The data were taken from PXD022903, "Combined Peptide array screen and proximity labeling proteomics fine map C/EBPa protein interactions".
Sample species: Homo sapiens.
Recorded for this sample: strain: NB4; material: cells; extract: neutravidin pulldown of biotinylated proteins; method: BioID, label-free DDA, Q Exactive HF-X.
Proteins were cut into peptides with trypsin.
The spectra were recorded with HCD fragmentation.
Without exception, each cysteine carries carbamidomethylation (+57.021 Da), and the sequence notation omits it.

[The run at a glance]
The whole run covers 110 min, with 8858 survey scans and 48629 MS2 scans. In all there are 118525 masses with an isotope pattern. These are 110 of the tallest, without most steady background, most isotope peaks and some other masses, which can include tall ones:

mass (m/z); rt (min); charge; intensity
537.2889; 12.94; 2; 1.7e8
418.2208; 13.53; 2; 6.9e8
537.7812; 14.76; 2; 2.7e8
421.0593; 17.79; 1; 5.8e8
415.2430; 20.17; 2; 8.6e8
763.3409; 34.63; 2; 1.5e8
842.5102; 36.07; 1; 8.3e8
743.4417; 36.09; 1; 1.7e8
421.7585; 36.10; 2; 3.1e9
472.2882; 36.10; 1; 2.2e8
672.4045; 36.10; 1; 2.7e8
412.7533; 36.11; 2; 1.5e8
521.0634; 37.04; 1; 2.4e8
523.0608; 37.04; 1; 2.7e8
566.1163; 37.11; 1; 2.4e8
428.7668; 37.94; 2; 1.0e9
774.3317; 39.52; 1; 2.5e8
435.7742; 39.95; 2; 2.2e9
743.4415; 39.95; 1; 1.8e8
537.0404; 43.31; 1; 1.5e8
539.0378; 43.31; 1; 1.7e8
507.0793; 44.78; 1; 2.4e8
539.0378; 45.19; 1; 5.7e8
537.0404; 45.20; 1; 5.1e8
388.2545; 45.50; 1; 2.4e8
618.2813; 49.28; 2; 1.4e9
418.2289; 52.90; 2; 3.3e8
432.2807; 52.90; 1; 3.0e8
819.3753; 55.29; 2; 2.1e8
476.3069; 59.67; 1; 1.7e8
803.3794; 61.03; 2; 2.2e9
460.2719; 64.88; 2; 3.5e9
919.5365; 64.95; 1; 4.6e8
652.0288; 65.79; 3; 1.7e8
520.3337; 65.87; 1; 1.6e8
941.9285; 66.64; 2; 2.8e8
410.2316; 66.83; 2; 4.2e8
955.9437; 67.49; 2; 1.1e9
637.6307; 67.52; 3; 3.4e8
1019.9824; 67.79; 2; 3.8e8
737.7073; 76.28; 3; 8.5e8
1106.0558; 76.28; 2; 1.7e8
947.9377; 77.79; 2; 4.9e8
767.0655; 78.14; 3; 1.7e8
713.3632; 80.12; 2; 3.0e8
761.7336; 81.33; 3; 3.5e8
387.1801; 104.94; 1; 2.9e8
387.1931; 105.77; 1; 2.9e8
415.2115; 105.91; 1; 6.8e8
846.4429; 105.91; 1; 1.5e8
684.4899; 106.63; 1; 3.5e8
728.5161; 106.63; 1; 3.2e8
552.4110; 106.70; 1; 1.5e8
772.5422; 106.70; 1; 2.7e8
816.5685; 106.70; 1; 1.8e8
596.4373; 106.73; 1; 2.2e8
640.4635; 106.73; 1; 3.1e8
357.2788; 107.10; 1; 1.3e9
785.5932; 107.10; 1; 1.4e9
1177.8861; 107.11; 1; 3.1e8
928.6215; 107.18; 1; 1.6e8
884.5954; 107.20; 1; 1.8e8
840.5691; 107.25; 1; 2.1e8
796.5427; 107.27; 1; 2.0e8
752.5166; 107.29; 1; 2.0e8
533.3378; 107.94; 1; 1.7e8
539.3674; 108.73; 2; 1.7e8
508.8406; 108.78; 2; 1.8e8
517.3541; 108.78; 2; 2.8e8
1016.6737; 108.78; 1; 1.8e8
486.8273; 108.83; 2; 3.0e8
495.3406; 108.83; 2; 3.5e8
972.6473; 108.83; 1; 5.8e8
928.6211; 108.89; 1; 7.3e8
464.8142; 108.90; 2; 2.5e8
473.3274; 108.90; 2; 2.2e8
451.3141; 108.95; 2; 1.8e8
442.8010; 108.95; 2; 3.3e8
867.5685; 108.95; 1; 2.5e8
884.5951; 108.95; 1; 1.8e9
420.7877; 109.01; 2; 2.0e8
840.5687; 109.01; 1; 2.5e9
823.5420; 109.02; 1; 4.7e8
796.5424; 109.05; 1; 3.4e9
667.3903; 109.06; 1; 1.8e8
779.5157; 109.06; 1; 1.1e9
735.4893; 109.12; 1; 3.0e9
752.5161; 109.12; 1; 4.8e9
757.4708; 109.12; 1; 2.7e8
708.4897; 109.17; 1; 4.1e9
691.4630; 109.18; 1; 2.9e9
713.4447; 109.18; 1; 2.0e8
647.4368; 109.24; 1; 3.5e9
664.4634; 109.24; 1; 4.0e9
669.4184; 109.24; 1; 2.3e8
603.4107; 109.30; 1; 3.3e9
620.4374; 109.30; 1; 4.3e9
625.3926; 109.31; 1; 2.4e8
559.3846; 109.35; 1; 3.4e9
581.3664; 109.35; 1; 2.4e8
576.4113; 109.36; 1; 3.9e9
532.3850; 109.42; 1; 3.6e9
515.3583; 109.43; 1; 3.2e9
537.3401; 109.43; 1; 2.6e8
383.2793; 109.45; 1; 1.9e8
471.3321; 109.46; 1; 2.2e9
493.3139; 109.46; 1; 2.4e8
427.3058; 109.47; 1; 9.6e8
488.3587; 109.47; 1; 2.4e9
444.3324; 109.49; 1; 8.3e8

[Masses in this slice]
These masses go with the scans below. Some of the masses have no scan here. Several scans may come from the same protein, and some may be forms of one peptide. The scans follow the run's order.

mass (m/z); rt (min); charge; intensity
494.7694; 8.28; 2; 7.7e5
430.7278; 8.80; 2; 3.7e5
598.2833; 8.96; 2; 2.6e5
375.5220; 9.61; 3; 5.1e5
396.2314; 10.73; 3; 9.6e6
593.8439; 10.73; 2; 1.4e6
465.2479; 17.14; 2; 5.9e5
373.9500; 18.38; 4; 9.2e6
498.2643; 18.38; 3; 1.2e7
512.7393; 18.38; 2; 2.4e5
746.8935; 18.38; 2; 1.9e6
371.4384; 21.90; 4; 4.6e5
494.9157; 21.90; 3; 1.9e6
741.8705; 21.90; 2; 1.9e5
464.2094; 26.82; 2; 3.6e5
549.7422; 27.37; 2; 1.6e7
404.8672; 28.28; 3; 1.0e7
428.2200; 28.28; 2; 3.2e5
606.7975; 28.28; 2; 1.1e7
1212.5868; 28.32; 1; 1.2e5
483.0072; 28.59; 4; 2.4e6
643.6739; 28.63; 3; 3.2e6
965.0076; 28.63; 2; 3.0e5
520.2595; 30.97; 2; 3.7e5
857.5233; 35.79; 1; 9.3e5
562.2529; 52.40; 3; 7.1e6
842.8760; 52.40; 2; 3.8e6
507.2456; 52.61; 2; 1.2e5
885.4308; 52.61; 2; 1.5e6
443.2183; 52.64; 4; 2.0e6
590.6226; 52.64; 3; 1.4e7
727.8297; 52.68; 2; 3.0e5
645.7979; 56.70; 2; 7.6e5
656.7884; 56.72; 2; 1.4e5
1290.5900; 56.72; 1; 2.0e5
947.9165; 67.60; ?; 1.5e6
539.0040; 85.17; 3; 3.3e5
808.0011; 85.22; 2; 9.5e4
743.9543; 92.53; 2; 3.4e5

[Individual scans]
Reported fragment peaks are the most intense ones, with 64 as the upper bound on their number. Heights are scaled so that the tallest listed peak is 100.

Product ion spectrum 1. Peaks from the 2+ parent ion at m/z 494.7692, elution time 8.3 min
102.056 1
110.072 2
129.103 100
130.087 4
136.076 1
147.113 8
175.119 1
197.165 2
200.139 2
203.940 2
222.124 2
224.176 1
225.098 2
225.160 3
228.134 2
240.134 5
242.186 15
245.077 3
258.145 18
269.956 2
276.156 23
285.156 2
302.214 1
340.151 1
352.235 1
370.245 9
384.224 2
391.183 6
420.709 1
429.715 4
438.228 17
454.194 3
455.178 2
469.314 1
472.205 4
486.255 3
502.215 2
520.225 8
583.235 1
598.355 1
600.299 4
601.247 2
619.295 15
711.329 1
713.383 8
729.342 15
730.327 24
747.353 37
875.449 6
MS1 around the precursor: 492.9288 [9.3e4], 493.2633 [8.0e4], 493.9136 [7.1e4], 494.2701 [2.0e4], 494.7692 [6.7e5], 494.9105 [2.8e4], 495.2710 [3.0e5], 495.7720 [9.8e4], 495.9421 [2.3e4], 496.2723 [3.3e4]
Best match: LKQVEDEK
Certainty: very high, 99%
Runners-up: n/a
Annotation:
y(1)-H2O: 129.103
y(6): 747.353
y(6)-NH3: 730.327
y(2): 276.156
y(2)-H2O: 258.145
y(7)++: 438.228
b(2): 242.186
y(5): 619.295
y(6)-H2O: 729.342
b(3): 370.245
y(1): 147.113
b(6): 713.383
y(4): 520.225
y(3): 391.183
y(7): 875.449
y(1)-NH3: 130.087
int. QVED: 472.205
y(7)-NH3++: 429.715
b(2)-NH3: 225.160
parent-NH3++: 486.255
int. ED: 245.077
y(4)-H2O: 502.215
int. QV: 228.134
int. QV-CO: 200.139
b(4): 469.314
b(3)-H2O: 352.235
b(5): 598.355
b(2)-H2O: 224.176
imm. E: 102.056

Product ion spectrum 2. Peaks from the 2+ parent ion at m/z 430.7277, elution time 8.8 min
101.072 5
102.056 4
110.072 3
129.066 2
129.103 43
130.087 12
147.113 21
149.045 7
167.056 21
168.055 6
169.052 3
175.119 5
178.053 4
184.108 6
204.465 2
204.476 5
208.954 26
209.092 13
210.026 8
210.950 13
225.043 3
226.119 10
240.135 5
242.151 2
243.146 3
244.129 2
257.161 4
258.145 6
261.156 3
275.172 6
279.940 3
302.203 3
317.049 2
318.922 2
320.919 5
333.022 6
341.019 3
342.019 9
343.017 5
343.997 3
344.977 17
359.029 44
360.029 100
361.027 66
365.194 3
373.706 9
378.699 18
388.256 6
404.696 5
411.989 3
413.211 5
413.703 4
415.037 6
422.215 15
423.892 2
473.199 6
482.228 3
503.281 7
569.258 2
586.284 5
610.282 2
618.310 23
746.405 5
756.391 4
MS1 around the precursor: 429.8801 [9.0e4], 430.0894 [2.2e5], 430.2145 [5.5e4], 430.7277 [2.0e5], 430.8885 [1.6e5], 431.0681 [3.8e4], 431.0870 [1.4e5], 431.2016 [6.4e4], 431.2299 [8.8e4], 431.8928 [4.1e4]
Best match: NKDDIQK
Certainty: very high, 99%
Runners-up: n/a
Annotation:
y(1)-H2O: 129.103
y(5): 618.310
y(1): 147.113
parent-NH3++: 422.215
y(1)-NH3: 130.087
b(2)-NH3: 226.119
y(6)++: 373.706
y(4): 503.281
y(2)-NH3: 258.145
b(4): 473.199
y(2): 275.172
y(3): 388.256
b(5): 586.284
imm. Q: 101.072
y(6): 746.405
y(2)-H2O: 257.161
y(6)-NH3++: 365.194
b(2): 243.146
b(5)-NH3: 569.258

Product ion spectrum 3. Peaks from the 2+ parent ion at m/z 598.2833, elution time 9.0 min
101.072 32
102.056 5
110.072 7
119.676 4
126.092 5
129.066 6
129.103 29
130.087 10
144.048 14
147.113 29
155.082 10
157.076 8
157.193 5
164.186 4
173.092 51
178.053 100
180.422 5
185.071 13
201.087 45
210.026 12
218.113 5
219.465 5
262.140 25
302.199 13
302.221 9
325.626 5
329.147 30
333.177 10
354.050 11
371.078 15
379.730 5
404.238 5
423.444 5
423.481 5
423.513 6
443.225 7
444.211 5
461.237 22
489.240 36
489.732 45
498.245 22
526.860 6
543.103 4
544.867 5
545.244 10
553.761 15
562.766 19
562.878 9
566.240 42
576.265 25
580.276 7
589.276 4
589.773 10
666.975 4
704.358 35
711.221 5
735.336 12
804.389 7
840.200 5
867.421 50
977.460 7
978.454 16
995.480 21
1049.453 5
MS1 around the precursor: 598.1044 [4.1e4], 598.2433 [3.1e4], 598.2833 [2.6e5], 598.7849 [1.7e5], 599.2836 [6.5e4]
Best match: AEQYKDQADK
Certainty: very high, 99%
Runners-up: n/a
Annotation:
a(2): 173.092
y(7): 867.421
y(8)-NH3++: 489.732
b(2): 201.087
y(8)-H2O++: 489.240
y(6): 704.358
imm. Q: 101.072
b(3): 329.147
y(1)-H2O: 129.103
y(1): 147.113
y(2): 262.140
y(5): 576.265
y(4): 461.237
y(8)++: 498.245
y(8): 995.480
y(9)++: 562.766
y(8)-NH3: 978.454
y(9)-H2O++: 553.761
b(6): 735.336
parent-NH3++: 589.773
y(3): 333.177
y(1)-NH3: 130.087
y(4)-H2O: 443.225
y(8)-H2O: 977.460
y(4)-NH3: 444.211
b(9): 1049.453
imm. E: 102.056
parent-H2O++: 589.276

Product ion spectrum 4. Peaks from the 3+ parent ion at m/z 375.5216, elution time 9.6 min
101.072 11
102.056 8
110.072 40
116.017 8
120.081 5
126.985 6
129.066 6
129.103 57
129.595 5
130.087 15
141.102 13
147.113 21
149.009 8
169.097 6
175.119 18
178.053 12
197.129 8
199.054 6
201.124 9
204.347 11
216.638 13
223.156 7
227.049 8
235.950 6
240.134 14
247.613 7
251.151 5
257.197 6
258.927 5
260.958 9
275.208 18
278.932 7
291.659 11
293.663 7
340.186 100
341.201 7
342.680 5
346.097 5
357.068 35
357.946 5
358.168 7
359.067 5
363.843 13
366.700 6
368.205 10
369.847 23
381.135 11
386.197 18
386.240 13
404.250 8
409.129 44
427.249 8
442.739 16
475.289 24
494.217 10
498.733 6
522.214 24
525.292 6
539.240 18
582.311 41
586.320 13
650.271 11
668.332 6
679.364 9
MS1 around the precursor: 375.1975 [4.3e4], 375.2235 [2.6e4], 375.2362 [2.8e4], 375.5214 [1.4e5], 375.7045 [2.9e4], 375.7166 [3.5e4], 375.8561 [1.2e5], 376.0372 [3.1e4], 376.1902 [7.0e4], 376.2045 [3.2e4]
Best match: CQ[Ammonia-loss]HLQAEKK
Certainty: low, 60%
Runners-up: CQHLQ[Ammonia-loss]AEKK, very low, 15%
These differ only in where the modification sits.
Annotation, taking the likeliest candidate:
y(1)-H2O: 129.103
b(3): 409.129
imm. H: 110.072
y(4): 475.289
b(4): 522.214
parent-NH3+++: 369.847
y(1): 147.113
y(2): 275.208
y(1)-NH3: 130.087
y(5)-NH3: 586.320
y(3)-H2O: 386.240
a(3): 381.135
imm. Q: 101.072
b(5): 650.271
a(4): 494.217
imm. E: 102.056
y(3): 404.250
y(7)++: 427.249
y(5)-NH3++: 293.663
y(2)-H2O: 257.197
y(2)-NH3++: 129.595

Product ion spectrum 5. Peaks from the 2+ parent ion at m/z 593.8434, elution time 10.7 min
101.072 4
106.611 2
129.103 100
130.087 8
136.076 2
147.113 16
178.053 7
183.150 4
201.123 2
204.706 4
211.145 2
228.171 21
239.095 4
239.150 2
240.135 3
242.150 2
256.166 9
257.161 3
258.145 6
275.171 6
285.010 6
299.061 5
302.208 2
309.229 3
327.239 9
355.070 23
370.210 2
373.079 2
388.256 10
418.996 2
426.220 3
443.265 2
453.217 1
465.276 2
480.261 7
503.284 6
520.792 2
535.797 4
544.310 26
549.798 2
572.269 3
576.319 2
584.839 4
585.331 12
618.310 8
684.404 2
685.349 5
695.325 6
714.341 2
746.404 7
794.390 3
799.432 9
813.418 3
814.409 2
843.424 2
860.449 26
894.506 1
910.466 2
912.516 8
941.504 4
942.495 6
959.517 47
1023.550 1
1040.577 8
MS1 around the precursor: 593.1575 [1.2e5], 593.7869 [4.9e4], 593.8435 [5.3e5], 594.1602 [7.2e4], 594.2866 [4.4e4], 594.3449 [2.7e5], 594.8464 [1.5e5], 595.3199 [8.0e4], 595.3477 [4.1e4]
Relative to scan 2, the neutral mass is about 326.23 Da heavier. The peaks in common include scan 2's y(1), y(2), y(3), y(4), y(5) and y(6). Moved by the same mass: that scan's b(4) to 799.432 (b(7) here), b(5) to 912.516 (b(8) here).
Best match: VKVNKDDIQK
Certainty: very high, 99%
Runners-up: n/a
Annotation:
y(1)-H2O: 129.103
y(8): 959.517
y(9)++: 544.310
y(7): 860.449
b(2): 228.171
y(1): 147.113
parent-NH3++: 585.331
y(3): 388.256
b(3): 327.239
b(7): 799.432
b(8): 912.516
b(9): 1040.577
y(1)-NH3: 130.087
y(5): 618.310
y(8)++: 480.261
y(6): 746.404
y(4): 503.284
y(2): 275.171
y(8)-NH3: 942.495
y(2)-NH3: 258.145
imm. Q: 101.072
parent-H2O++: 584.839
y(8)-H2O: 941.504
y(9)-NH3++: 535.797
y(2)-H2O: 257.161
b(3)-H2O: 309.229
y(7)-NH3: 843.424
int. IQ: 242.150
b(9)++: 520.792
b(6): 684.404
b(2)-NH3: 211.145
b(9)-NH3: 1023.550
b(8)-H2O: 894.506

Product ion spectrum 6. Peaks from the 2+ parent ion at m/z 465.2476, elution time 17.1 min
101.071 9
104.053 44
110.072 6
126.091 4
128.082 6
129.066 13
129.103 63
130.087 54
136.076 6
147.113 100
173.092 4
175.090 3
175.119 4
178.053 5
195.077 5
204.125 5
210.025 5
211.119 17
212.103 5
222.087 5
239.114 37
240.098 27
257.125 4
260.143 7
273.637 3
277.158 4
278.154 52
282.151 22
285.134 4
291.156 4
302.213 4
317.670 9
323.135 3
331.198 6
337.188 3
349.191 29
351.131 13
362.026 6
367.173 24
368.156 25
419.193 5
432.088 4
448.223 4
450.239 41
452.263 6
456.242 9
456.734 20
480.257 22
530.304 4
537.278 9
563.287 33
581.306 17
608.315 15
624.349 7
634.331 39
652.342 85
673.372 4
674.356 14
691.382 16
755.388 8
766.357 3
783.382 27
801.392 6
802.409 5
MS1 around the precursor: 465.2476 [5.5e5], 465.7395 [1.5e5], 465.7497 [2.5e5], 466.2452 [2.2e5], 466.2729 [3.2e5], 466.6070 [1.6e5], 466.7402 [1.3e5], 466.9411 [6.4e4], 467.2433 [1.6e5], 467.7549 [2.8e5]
Best match: no peptide assigned

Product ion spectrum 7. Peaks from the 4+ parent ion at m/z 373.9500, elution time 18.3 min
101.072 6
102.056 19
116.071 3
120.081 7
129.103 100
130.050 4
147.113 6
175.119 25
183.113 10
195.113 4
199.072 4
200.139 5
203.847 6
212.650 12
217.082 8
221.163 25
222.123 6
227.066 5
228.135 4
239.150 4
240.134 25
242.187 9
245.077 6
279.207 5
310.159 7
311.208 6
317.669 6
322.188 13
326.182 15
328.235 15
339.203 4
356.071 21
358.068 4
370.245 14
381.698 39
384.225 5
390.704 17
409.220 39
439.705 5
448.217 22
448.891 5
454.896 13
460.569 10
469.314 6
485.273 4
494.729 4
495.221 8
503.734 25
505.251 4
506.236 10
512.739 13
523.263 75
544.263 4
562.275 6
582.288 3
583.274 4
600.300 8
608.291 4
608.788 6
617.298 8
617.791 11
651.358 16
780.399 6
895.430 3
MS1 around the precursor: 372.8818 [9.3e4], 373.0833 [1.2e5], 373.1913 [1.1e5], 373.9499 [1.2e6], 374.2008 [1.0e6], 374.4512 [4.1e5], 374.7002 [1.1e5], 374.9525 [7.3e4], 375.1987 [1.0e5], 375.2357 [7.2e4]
Compared with scan 1, this peptide measures about 504.25 Da heavier. Recurring here: that scan's b(2), b(3) and b(4). Moved by the same mass: that scan's y(1) to 651.358 (y(5) here), y(2) to 780.399 (y(6) here), y(3) to 895.430 (y(7) here).
Best match: LKQVEDEKNSFR
Certainty: very high, 99%
Runners-up: n/a
Annotation:
y(4): 523.263
y(6)-H2O++: 381.698
y(3): 409.220
y(8)-H2O++: 503.734
y(1): 175.119
y(7)++: 448.217
imm. E: 102.056
y(6)++: 390.704
y(5): 651.358
y(5)++: 326.182
b(3): 370.245
y(8)++: 512.739
y(2): 322.188
y(10)-NH3++: 617.791
y(4)-NH3: 506.236
y(11)+++: 460.569
b(2): 242.187
int. ED-CO: 217.082
y(10)-H2O++: 617.298
imm. F: 120.081
int. ED: 245.077
imm. Q: 101.072
b(4): 469.314
y(9)++: 562.275
y(5)-NH3++: 317.669
y(6): 780.399
y(7)-NH3++: 439.705
int. ED-H2O: 227.066
int. QV-CO: 200.139
int. QV: 228.135
int. KQVE: 485.273
y(4)-H2O: 505.251
y(7): 895.430

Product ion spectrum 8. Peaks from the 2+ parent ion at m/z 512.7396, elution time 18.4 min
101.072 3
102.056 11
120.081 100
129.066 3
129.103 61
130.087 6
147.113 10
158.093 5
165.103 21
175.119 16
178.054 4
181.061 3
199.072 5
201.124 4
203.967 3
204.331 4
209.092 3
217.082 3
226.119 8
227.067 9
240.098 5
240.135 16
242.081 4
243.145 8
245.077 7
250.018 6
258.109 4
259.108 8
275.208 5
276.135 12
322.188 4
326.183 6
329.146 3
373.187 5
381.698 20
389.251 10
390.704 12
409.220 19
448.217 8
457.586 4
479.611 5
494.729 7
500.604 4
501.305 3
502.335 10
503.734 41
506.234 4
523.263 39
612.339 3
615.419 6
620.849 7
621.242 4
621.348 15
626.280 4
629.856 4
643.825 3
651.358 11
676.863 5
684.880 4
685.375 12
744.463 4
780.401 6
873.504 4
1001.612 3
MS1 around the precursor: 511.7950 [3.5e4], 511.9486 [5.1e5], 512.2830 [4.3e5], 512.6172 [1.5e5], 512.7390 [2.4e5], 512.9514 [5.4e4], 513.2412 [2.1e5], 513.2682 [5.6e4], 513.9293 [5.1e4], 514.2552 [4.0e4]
Relative to scan 7, this peptide measures about 468.31 Da lighter. The two peak together, so the shorter may have broken off the longer in the ion source. The peaks in common include that scan's y(2), y(3), y(4), y(5), y(5)++, y(6), y(6)++ and y(7)++.
Best match: EDEKNSFR
Certainty: very high, 99%
Runners-up: n/a
Annotation:
imm. F: 120.081
parent-H2O++: 503.734
y(4): 523.263
y(6)-H2O++: 381.698
y(3): 409.220
y(1): 175.119
y(6)++: 390.704
a(1): 102.056
y(5): 651.358
b(2)-H2O: 227.067
int. KN: 243.145
y(7)++: 448.217
b(2): 245.077
y(6): 780.401
y(5)++: 326.183
y(1)-NH3: 158.093
y(4)-NH3: 506.234
y(2): 322.188
a(2): 217.082

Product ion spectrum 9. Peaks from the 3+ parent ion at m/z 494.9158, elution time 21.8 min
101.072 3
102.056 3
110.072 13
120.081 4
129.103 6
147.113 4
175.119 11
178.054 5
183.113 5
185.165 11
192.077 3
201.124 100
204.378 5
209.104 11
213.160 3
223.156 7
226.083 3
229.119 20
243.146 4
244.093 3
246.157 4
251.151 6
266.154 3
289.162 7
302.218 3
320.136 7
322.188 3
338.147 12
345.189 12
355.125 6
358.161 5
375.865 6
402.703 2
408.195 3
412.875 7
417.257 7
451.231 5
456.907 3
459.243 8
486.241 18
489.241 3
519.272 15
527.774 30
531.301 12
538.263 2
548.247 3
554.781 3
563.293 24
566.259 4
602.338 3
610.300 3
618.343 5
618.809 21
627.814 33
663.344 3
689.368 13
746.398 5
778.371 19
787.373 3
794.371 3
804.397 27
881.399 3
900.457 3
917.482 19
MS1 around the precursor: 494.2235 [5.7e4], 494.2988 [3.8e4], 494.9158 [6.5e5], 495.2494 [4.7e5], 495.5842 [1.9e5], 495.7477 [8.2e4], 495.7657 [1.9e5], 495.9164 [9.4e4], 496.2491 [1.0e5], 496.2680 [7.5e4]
Best match: DLEAHIDSANKNR
Certainty: very high, 99%
Runners-up: n/a
Annotation:
a(2): 201.124
y(11)++: 627.814
y(9)++: 527.774
y(7): 804.397
y(10)++: 563.293
y(11)-H2O++: 618.809
b(2): 229.119
y(8): 917.482
y(6): 689.368
imm. H: 110.072
int. EAH: 338.147
y(4): 531.301
y(6)++: 345.189
int. AH: 209.104
y(1): 175.119
y(8)++: 459.243
int. EAH-H2O: 320.136
y(3): 417.257
y(2): 289.162
int. HI-CO: 223.156
y(10)+++: 375.865
int. HI: 251.151
int. LEAH: 451.231
b(3): 358.161
int. NK: 243.146
b(5): 566.259
y(7)-NH3: 787.373
y(4)++: 266.154
b(5)-H2O: 548.247
y(10)-NH3++: 554.781
b(7): 794.371
imm. E: 102.056
int. AHI: 322.188
parent-NH3+++: 489.241
y(5): 602.338
y(8)-NH3: 900.457
b(8): 881.399
a(5): 538.263
y(7)++: 402.703

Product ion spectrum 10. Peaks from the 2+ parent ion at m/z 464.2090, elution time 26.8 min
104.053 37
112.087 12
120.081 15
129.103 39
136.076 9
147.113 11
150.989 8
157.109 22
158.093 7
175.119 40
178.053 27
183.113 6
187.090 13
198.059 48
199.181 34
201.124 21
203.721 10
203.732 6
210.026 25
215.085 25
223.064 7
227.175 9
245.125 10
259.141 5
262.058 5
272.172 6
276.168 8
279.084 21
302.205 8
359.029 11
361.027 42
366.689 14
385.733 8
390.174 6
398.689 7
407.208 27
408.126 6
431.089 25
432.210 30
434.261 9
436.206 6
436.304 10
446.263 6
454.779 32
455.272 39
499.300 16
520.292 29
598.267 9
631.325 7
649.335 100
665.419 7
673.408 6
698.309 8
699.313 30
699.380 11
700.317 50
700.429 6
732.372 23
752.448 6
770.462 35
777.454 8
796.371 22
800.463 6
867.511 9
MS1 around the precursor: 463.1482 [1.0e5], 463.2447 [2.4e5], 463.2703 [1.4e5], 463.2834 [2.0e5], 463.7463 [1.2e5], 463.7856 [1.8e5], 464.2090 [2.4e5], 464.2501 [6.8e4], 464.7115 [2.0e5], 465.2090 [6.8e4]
Best match: MM[Oxidation]EIMTR
Certainty: very high, 99%
Runners-up: n/a
Annotation:
y(5): 649.335
y(1): 175.119
imm. M: 104.053
parent-CH4SO++: 432.210
y(4): 520.292
y(3): 407.208
b(2)-CH4SO: 215.085
y(6)-CH4SO: 732.372
y(1)-H2O: 157.109
y(6): 796.371
b(2): 279.084
y(6)-CH4SO++: 366.689
imm. R-NH3: 112.087
y(2): 276.168
y(5)-H2O: 631.325
y(1)-NH3: 158.093
y(6)++: 398.689
b(3): 408.126
y(2)-NH3: 259.141

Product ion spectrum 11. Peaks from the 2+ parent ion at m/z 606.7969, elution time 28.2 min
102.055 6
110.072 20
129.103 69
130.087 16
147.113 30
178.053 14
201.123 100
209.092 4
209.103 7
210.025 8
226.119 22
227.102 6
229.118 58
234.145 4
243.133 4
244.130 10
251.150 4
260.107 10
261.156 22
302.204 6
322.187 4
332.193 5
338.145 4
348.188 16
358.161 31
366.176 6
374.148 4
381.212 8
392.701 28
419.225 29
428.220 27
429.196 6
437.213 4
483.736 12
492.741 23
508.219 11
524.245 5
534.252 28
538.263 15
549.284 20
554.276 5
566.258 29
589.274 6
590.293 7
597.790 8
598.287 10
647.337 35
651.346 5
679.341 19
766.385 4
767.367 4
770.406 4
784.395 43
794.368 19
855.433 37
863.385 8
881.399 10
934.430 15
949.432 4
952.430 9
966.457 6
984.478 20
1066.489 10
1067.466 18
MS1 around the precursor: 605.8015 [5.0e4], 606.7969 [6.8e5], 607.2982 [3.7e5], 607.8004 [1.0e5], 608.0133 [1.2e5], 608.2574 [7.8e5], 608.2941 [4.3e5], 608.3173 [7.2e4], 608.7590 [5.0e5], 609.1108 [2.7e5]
Against scan 9, this peptide measures about 270.15 Da lighter. Shared peaks include scan 9's b(2), b(3), b(5), b(7) and b(8). Shifted by that mass: scan 9's y(3) to 147.113 (y(1) here), y(4) to 261.156 (y(2) here), y(5) to 332.193 (y(3) here), y(6) to 419.225 (y(4) here), y(7) to 534.252 (y(5) here).
Best match: DLEAHIDSANK
Certainty: very high, 99%
Runners-up: n/a
Annotation:
a(2): 201.123
y(1)-H2O: 129.103
b(2): 229.118
y(7): 784.395
y(8): 855.433
y(6): 647.337
b(3): 358.161
y(1): 147.113
y(4): 419.225
b(5): 566.258
y(7)++: 392.701
y(5): 534.252
y(8)++: 428.220
y(9)++: 492.741
y(2): 261.156
y(9): 984.478
imm. H: 110.072
y(10)++: 549.284
b(7): 794.368
b(6): 679.341
y(1)-NH3: 130.087
a(5): 538.263
b(9)-H2O: 934.430
y(9)-H2O++: 483.736
parent-NH3++: 598.287
b(10): 1066.489
b(8): 881.399
y(2)-NH3: 244.130
b(9): 952.430
parent-H2O++: 597.790
b(8)-H2O: 863.385
int. AH: 209.103
b(4): 429.196
imm. E: 102.055
y(9)-H2O: 966.457
int. HID: 366.176
a(6): 651.346
y(3): 332.193
int. EAH: 338.145
y(7)-NH3: 767.367
y(7)-H2O: 766.385
int. HI: 251.150
int. AHI: 322.187
int. AHID: 437.213
int. LE: 243.133

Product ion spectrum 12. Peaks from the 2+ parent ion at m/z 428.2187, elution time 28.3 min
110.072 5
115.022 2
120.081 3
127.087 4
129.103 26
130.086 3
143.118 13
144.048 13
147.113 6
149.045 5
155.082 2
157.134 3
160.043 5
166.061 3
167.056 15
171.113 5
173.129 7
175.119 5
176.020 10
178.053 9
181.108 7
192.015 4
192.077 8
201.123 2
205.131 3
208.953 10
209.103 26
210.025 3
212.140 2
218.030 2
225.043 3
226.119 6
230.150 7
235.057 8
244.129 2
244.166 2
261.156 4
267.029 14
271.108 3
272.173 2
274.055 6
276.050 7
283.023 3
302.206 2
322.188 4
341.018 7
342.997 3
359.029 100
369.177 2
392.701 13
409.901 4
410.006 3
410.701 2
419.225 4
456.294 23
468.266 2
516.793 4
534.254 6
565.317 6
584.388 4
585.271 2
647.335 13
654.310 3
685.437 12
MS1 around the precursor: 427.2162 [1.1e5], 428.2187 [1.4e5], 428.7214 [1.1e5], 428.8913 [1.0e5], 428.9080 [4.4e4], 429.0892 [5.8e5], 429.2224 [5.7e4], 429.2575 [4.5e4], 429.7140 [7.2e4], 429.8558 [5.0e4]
Against scan 11, the neutral mass is about 357.16 Da lighter. The two peak together, so the shorter may have broken off the longer in the ion source. Shared peaks include scan 11's y(1), y(2), y(4), y(5), y(6) and y(7)++. Moved by the same mass: that scan's b(5) to 209.103 (b(2) here), b(6) to 322.188 (b(3) here).
Best match: AHIDSANK
Certainty: very high, 99%
Runners-up: n/a
Annotation:
b(2): 209.103
y(1)-H2O: 129.103
y(6): 647.335
y(7)++: 392.701
a(2): 181.108
y(1): 147.113
y(5): 534.254
imm. H: 110.072
y(2): 261.156
y(4): 419.225
b(3): 322.188
y(1)-NH3: 130.086
y(2)-NH3: 244.129

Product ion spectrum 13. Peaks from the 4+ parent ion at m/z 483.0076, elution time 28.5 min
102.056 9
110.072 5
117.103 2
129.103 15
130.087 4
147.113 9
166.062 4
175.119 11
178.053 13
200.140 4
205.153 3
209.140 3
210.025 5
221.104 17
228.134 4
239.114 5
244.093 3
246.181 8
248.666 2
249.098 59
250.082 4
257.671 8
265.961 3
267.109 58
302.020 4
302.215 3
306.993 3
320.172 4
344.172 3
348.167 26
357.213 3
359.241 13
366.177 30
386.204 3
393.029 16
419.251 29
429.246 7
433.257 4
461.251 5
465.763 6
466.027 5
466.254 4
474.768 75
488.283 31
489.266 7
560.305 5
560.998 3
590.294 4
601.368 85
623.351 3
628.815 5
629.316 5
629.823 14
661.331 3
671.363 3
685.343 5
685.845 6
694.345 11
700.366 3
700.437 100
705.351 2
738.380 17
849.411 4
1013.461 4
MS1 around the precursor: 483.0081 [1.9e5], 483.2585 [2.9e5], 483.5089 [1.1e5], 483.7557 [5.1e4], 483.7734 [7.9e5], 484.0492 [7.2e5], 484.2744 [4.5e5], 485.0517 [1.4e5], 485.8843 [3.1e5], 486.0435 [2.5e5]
Best match: AKQTLENERGELANEVK
Certainty: high, 90%
Runners-up: n/a
Annotation:
y(1)-H2O: 129.103
y(11)++: 629.823
y(12)++: 694.345
y(1): 147.113
imm. E: 102.056
y(2): 246.181
y(4): 489.266
b(4): 429.246
y(12)-H2O++ 13C: 685.845
b(11)++ 13C: 629.316
y(5): 560.305
b(11)++: 628.815
y(12)-H2O++: 685.343
y(1)-NH3: 130.087
b(2): 200.140
y(3)-H2O: 357.213
Probable second peptide in the scan: EHVIEALR, charge 2, m/z 483.77; its peaks: y(1) 175.119, b(2) 267.109, y(3) 359.241, b(3) 366.177, y(4) 488.283, y(5) 601.368, y(6) 700.437

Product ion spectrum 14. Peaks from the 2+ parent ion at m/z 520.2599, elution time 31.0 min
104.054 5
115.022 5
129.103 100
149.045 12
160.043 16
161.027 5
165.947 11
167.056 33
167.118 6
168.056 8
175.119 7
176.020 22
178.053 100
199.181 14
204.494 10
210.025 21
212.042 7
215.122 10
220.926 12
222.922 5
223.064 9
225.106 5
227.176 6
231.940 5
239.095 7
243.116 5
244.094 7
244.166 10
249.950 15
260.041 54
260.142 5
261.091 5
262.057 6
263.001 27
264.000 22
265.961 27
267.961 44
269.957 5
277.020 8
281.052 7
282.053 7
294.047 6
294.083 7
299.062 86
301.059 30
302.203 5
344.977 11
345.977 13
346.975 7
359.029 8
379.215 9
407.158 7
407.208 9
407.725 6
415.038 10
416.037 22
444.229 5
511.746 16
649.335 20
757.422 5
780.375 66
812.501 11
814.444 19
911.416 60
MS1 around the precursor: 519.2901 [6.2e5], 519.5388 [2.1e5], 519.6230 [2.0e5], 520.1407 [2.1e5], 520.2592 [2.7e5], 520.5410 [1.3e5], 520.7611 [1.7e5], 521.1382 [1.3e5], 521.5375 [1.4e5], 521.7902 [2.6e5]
Relative to scan 10, this peptide measures about 112.10 Da heavier. The peaks in common include scan 10's y(1), y(3) and y(5).
Best match: KMMEIMTR
Certainty: very high, 99%
Runners-up: n/a
Annotation:
y(6): 780.375
y(7): 911.416
y(5): 649.335
parent-NH3++: 511.746
y(3): 407.208
y(1): 175.119
imm. M: 104.054
b(2): 260.142
b(2)-NH3: 243.116

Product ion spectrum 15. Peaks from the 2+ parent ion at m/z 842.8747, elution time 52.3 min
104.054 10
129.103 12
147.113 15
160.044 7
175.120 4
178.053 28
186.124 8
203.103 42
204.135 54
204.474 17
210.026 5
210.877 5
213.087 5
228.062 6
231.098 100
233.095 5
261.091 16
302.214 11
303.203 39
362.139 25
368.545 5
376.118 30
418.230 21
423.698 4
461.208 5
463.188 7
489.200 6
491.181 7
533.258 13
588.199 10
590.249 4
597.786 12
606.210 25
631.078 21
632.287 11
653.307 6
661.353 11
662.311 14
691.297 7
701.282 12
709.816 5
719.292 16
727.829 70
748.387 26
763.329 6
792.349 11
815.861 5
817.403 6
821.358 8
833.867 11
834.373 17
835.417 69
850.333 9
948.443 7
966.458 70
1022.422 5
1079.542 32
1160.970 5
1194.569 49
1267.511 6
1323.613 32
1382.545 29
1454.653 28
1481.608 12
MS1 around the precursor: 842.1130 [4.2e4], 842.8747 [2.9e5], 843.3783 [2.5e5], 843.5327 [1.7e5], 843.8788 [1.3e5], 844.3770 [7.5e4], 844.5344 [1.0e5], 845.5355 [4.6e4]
Best match: TEMEDLMSSKDDVGK
Certainty: very high, 99%
Runners-up: n/a
Annotation:
b(2): 231.098
y(9): 966.458
y(13)++: 727.829
y(8): 835.417
y(2): 204.135
y(11): 1194.569
a(2): 203.103
y(3): 303.203
y(10): 1079.542
y(12): 1323.613
int. MED: 376.118
b(12): 1382.545
y(13): 1454.653
y(7): 748.387
b(5): 606.210
b(3): 362.139
y(4): 418.230
parent-H2O++ 13C: 834.373
int. EM: 261.091
b(6): 719.292
y(1): 147.113
y(12)++: 662.311
y(5): 533.258
b(13): 1481.608
y(11)++: 597.786
b(6)-H2O: 701.282
y(1)-H2O: 129.103
parent-H2O++: 833.867
y(6): 661.353
y(14)++: 792.349
imm. M: 104.054
b(5)-H2O: 588.199
b(7): 850.333
y(2)-H2O: 186.124
y(9)-H2O: 948.443
a(6): 691.297
b(4): 491.181
a(4): 463.188
y(8)-H2O: 817.403
int. MEDL: 489.200
b(11): 1267.511
y(12)-H2O++: 653.307
int. EM-CO: 233.095
b(2)-H2O: 213.087

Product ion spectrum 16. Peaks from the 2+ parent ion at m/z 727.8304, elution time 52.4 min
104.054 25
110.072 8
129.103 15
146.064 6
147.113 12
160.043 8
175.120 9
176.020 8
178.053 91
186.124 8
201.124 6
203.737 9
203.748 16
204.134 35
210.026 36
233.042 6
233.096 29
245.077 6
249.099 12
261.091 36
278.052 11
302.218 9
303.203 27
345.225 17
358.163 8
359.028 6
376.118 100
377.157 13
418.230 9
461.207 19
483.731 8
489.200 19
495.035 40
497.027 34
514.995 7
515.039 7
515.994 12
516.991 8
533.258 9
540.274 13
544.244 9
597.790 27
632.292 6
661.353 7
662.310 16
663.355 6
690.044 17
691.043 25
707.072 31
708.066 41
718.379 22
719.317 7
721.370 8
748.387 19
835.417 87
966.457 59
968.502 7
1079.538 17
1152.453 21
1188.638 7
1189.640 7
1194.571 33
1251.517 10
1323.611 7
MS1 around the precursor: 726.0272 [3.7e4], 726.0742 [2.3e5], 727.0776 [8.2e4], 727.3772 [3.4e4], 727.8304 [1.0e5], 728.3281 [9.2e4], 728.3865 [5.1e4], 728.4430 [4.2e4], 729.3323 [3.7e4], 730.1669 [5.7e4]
Against scan 15, this peptide measures about 230.09 Da lighter. Shared peaks include that scan's y(7), y(8), y(9), y(10), y(11), y(11)++, y(12) and y(12)++. Shifted by that mass: scan 15's b(4) to 261.091 (b(2) here), b(5) to 376.118 (b(3) here), b(6) to 489.200 (b(4) here), b(12) to 1152.453 (b(10) here), b(13) to 1251.517 (b(11) here).
Best match: MEDLMSSKDDVGK
Certainty: very high, 99%
Runners-up: n/a
Annotation:
b(3): 376.118
y(8): 835.417
y(9): 966.457
b(2): 261.091
y(2): 204.134
y(11): 1194.571
a(2): 233.096
y(3): 303.203
y(11)++: 597.790
imm. M: 104.054
b(10): 1152.453
y(7): 748.387
b(4): 489.200
a(4): 461.207
y(10): 1079.538
y(12)++: 662.310
y(1)-H2O: 129.103
y(10)++: 540.274
y(1): 147.113
b(11): 1251.517
y(4): 418.230
y(5): 533.258
y(9)++: 483.731
y(2)-H2O: 186.124
int. EDL: 358.163
y(12): 1323.611
y(6): 661.353
parent-NH3++: 719.317
int. ED: 245.077

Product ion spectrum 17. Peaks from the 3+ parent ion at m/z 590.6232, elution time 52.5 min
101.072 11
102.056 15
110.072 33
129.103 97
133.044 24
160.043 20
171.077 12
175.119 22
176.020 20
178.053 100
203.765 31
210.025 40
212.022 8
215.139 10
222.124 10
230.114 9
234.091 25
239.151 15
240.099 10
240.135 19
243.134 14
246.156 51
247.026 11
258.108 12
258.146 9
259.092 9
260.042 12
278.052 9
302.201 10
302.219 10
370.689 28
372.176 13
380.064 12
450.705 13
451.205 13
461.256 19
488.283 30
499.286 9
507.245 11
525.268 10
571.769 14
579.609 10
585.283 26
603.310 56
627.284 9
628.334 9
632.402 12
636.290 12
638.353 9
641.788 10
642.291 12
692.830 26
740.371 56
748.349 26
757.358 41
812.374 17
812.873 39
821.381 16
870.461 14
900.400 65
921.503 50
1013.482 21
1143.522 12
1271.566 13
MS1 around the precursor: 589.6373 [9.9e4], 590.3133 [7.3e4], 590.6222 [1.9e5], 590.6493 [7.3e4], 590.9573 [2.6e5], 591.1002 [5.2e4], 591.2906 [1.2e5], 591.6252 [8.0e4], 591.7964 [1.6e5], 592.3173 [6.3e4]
Best match: KQELEEICHDLEAR
Certainty: very high, 99%
Runners-up: n/a
Annotation:
y(7): 900.400
y(5): 603.310
y(6): 740.371
y(2): 246.156
y(13)-NH3++: 812.873
imm. H: 110.072
y(4): 488.283
y(6)++: 370.689
y(11)++: 692.830
y(12)-H2O++: 748.349
imm. C(cam): 133.044
y(1): 175.119
y(8): 1013.482
b(2)-NH3: 240.135
y(13)-H2O++: 812.374
y(13)++: 821.381
imm. E: 102.056
b(2)-H2O: 239.151
b(7): 870.461
int. EL: 243.134
y(9)++: 571.769
y(7)++ 13C: 451.205
int. ELE: 372.176
y(10): 1271.566
y(7)++: 450.705
y(10)++: 636.290
int. QE: 258.108
b(10)++ 13C: 642.291
y(8)++: 507.245
imm. Q: 101.072
int. QE-H2O: 240.099
b(10)++: 641.788
int. EL-CO: 215.139
int. QE-CO: 230.114
b(4): 499.286
y(10)-H2O++: 627.284
b(5): 628.334
int. EE: 259.092

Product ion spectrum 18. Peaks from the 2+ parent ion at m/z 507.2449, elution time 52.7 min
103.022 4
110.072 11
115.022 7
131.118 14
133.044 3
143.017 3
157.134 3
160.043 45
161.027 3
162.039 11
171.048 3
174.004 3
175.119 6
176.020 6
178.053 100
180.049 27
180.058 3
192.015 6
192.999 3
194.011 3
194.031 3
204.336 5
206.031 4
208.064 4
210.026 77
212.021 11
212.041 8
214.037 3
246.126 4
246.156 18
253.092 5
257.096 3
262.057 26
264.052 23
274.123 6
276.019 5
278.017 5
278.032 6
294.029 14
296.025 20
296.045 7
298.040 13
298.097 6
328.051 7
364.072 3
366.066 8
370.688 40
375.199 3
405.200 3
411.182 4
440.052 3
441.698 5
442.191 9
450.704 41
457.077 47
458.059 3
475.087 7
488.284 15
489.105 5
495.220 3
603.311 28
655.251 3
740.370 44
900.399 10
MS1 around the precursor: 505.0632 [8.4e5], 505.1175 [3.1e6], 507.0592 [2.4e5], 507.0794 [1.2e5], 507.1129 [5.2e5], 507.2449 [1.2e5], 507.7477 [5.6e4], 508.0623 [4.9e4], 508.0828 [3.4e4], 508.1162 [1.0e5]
Relative to scan 17, this peptide measures about 756.37 Da lighter. Recurring here: scan 17's y(1), y(2), y(4), y(5), y(6), y(6)++, y(7) and y(7)++.
Best match: ICHDLEAR
Certainty: very high, 99%
Runners-up: n/a
Annotation:
y(6): 740.370
y(7)++: 450.704
y(6)++: 370.688
y(5): 603.311
y(2): 246.156
y(4): 488.284
imm. H: 110.072
y(7): 900.399
y(7)-NH3++: 442.191
b(2): 274.123
y(1): 175.119
y(7)-H2O++: 441.698
a(2): 246.126
b(3): 411.182
int. HDLE: 495.220
imm. C(cam): 133.044
y(3): 375.199

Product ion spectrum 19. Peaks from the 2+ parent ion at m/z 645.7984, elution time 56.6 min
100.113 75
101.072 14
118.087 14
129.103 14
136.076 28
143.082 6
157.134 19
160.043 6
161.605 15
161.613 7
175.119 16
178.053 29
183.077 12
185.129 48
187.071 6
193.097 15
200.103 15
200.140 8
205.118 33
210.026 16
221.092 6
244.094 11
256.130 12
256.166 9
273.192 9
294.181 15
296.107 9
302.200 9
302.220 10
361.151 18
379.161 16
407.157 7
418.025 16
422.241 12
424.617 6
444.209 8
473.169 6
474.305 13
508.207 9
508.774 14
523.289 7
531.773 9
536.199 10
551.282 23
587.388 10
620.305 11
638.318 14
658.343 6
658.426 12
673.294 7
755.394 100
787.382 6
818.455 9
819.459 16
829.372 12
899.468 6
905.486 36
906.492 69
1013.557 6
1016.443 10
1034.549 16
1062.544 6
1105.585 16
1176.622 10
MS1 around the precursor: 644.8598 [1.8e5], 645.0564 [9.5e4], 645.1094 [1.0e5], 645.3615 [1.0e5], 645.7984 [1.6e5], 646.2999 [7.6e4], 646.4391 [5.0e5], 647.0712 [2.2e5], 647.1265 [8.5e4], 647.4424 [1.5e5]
Best match: ADGYEPPVQESV
Certainty: very high, 99%
Runners-up: n/a
Annotation:
y(7): 755.394
y(2): 205.118
imm. Y: 136.076
int. PPVQE: 551.282
a(4): 379.161
int. PPV: 294.181
imm. Q: 101.072
int. PPVQES: 638.318
y(1): 118.087
int. PPVQ: 422.241
b(8): 829.372
b(3): 244.094
b(5): 536.199
a(5): 508.207
y(4)-H2O: 444.209
b(4): 407.157
y(6): 658.343
b(2): 187.071
Probable second peptide in the scan: LAAQSCALSLVR, charge 2, m/z 644.86; its peaks: y(1) 175.119, b(2) 185.129, b(3) 256.166, y(4) 474.305, y(5) 587.388, y(6) 658.426, y(7) 818.455, y(8) 905.486

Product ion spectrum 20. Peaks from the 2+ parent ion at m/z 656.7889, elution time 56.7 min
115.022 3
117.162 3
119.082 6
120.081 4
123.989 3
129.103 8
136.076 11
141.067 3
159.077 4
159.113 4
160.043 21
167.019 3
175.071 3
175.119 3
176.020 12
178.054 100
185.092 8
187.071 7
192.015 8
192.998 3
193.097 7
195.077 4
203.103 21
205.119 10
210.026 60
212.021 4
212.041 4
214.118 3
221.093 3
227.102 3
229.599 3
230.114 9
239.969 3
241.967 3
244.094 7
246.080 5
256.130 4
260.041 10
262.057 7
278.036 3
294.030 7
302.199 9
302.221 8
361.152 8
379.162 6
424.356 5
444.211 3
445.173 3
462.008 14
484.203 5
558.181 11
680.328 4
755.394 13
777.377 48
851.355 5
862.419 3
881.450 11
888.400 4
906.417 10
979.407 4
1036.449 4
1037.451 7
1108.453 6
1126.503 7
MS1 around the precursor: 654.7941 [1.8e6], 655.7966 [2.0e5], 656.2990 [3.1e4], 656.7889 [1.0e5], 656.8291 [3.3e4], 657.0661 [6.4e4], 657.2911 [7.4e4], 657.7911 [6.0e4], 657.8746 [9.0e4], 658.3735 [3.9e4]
Compared with scan 19, this peptide measures about 21.98 Da heavier. Shared peaks include scan 19's b(2), b(3), y(2) and y(7). Moved by the same mass: scan 19's b(5) to 558.181, b(8) to 851.355.
Best match: ADGYEPPVQESV, carrying a sodium ion in place of a proton (+21.982 Da) at an undetermined site
Certainty: high, 90%
Runners-up: n/a
Annotation:
y(7): 755.394
b(5): 558.181
imm. Y: 136.076
y(2): 205.119
y(8): 906.417
b(3): 244.094
b(2): 187.071
y(10): 1126.503
b(10): 1108.453
b(8): 851.355
b(9): 979.407
y(8)-H2O: 888.400
a(2): 159.077
y(4)-H2O: 444.211

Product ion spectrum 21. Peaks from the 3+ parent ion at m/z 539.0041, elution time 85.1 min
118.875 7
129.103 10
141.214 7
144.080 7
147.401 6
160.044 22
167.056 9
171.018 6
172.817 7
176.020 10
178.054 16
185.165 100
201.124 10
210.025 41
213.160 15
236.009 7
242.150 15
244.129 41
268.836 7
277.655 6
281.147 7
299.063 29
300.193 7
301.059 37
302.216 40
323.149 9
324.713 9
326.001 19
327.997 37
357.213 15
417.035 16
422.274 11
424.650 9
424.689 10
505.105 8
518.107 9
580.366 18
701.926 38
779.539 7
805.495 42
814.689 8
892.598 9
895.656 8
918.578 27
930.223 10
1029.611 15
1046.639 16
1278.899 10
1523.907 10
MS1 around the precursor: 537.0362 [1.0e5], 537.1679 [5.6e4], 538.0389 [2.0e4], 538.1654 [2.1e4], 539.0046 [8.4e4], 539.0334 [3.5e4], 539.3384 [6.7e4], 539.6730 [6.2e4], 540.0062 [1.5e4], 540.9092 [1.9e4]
Best match: VISGVLQLGNIVFKK
Certainty: very high, 99%
Runners-up: n/a
Annotation:
a(2): 185.165
y(7): 805.495
int. SGV: 244.129
y(13)++: 701.926
y(8): 918.578
y(10)++: 580.366
y(9): 1046.639
b(4): 357.213
y(9)-NH3: 1029.611
b(2): 213.160
y(3): 422.274
y(1)-H2O: 129.103
b(3): 300.193

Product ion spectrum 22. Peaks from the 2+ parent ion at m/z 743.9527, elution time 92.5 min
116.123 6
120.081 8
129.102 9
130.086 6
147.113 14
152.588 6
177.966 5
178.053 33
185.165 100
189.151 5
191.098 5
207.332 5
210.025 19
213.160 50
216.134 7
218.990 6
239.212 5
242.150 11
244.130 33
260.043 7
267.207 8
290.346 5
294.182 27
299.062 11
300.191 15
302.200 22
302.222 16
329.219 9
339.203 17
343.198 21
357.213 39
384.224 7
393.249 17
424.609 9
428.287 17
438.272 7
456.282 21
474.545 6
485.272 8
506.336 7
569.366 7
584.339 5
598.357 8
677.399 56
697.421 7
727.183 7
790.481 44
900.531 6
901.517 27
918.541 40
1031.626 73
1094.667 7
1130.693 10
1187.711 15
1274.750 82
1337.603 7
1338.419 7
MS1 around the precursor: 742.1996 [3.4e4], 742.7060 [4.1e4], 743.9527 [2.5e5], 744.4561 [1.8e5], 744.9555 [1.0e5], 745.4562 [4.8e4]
Compared with scan 21, this peptide measures about 128.10 Da lighter. The peaks in common include scan 21's b(2), b(3) and b(4). Moved by the same mass: scan 21's y(3) to 294.182 (y(2) here), y(7) to 677.399 (y(6) here), y(8) to 790.481 (y(7) here), y(9) to 918.541 (y(8) here).
Best match: VISGVLQLGNIVFK
Certainty: very high, 99%
Runners-up: n/a
Annotation:
a(2): 185.165
y(12): 1274.750
y(9): 1031.626
y(6): 677.399
b(2): 213.160
y(7): 790.481
y(8): 918.541
b(4): 357.213
int. SGV: 244.130
y(8)-NH3: 901.517
y(2): 294.182
b(5): 456.282
y(3): 393.249
a(5): 428.287
b(4)-H2O: 339.203
y(11): 1187.711
b(3): 300.191
y(1): 147.113
int. LQ: 242.150
y(10): 1130.693
a(4): 329.219
y(1)-H2O: 129.102
imm. F: 120.081
int. GNIV: 384.224
b(6): 569.366
y(4): 506.336
b(7): 697.421
b(5)-H2O: 438.272
b(11): 1094.667
y(1)-NH3: 130.086

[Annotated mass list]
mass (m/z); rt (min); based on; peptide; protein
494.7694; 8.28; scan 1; LKQVEDEK; MYH9
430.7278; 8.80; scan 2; NKDDIQK; MYH9 (or a close relative)
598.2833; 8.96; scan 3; AEQYKDQADK; MYH9
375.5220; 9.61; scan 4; CQ[Ammonia-loss]HLQAEKK (uncertain); MYH9, if the peptide is right
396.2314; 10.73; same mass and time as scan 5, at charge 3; VKVNKDDIQK; MYH9
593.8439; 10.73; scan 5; VKVNKDDIQK; MYH9
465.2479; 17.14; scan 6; unknown; -
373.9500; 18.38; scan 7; LKQVEDEKNSFR; MYH9
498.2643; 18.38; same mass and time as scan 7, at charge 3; LKQVEDEKNSFR; MYH9
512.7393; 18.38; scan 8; EDEKNSFR; MYH9
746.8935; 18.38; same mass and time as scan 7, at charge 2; LKQVEDEKNSFR; MYH9
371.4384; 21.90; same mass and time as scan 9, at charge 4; DLEAHIDSANKNR; MYH9
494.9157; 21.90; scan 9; DLEAHIDSANKNR; MYH9
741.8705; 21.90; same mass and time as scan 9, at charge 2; DLEAHIDSANKNR; MYH9
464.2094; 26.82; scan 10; MM[Oxidation]EIMTR; RPS3A
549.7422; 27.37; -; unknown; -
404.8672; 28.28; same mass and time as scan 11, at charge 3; DLEAHIDSANK; MYH9
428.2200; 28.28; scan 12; AHIDSANK; MYH9
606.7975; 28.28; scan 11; DLEAHIDSANK; MYH9
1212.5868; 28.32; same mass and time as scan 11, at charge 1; DLEAHIDSANK; MYH9
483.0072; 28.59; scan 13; AKQTLENERGELANEVK; MYH9
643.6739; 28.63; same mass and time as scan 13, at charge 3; AKQTLENERGELANEVK; MYH9
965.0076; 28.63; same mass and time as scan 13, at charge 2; AKQTLENERGELANEVK; MYH9
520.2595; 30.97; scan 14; KMMEIMTR; RPS3A
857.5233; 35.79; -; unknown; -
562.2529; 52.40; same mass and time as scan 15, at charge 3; TEMEDLMSSKDDVGK; MYH9
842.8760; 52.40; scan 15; TEMEDLMSSKDDVGK; MYH9
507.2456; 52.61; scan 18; ICHDLEAR; MYH9
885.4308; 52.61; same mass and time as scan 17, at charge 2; KQELEEICHDLEAR; MYH9
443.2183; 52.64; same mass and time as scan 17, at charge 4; KQELEEICHDLEAR; MYH9
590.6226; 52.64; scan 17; KQELEEICHDLEAR; MYH9
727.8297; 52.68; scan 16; MEDLMSSKDDVGK; MYH9 (or a close relative)
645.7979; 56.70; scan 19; ADGYEPPVQESV; RPS3A
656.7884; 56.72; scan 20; ADGYEPPVQESV, carrying a sodium ion in place of a proton (+21.982 Da) at an undetermined site; RPS3A
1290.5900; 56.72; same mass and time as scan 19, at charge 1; ADGYEPPVQESV; RPS3A
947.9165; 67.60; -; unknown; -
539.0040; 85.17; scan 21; VISGVLQLGNIVFKK; MYH9
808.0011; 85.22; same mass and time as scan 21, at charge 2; VISGVLQLGNIVFKK; MYH9
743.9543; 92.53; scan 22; VISGVLQLGNIVFK; MYH9

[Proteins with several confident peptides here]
- Scans 1, 2, 3, 5, 7, 8, 9, 11, 12, 13, 15, 16, 17, 18, 21 and 22: 16 peptides of Myosin-9 (MYH9, P35579). These scans cover residues 65-74, 342-356, 910-923, 1218-1234, 1331-1342, 1504-1518, 1621-1633 and 1858-1867 of its 1960 residues. 2 of the peptides could also come from a close relative. Scan 4 may belong here too.
- Scans 10, 14, 19 and 20: 3 peptides of Small ribosomal subunit protein eS1 (RPS3A, P61247). These scans cover residues 167-174 and 253-264 of its 264 residues.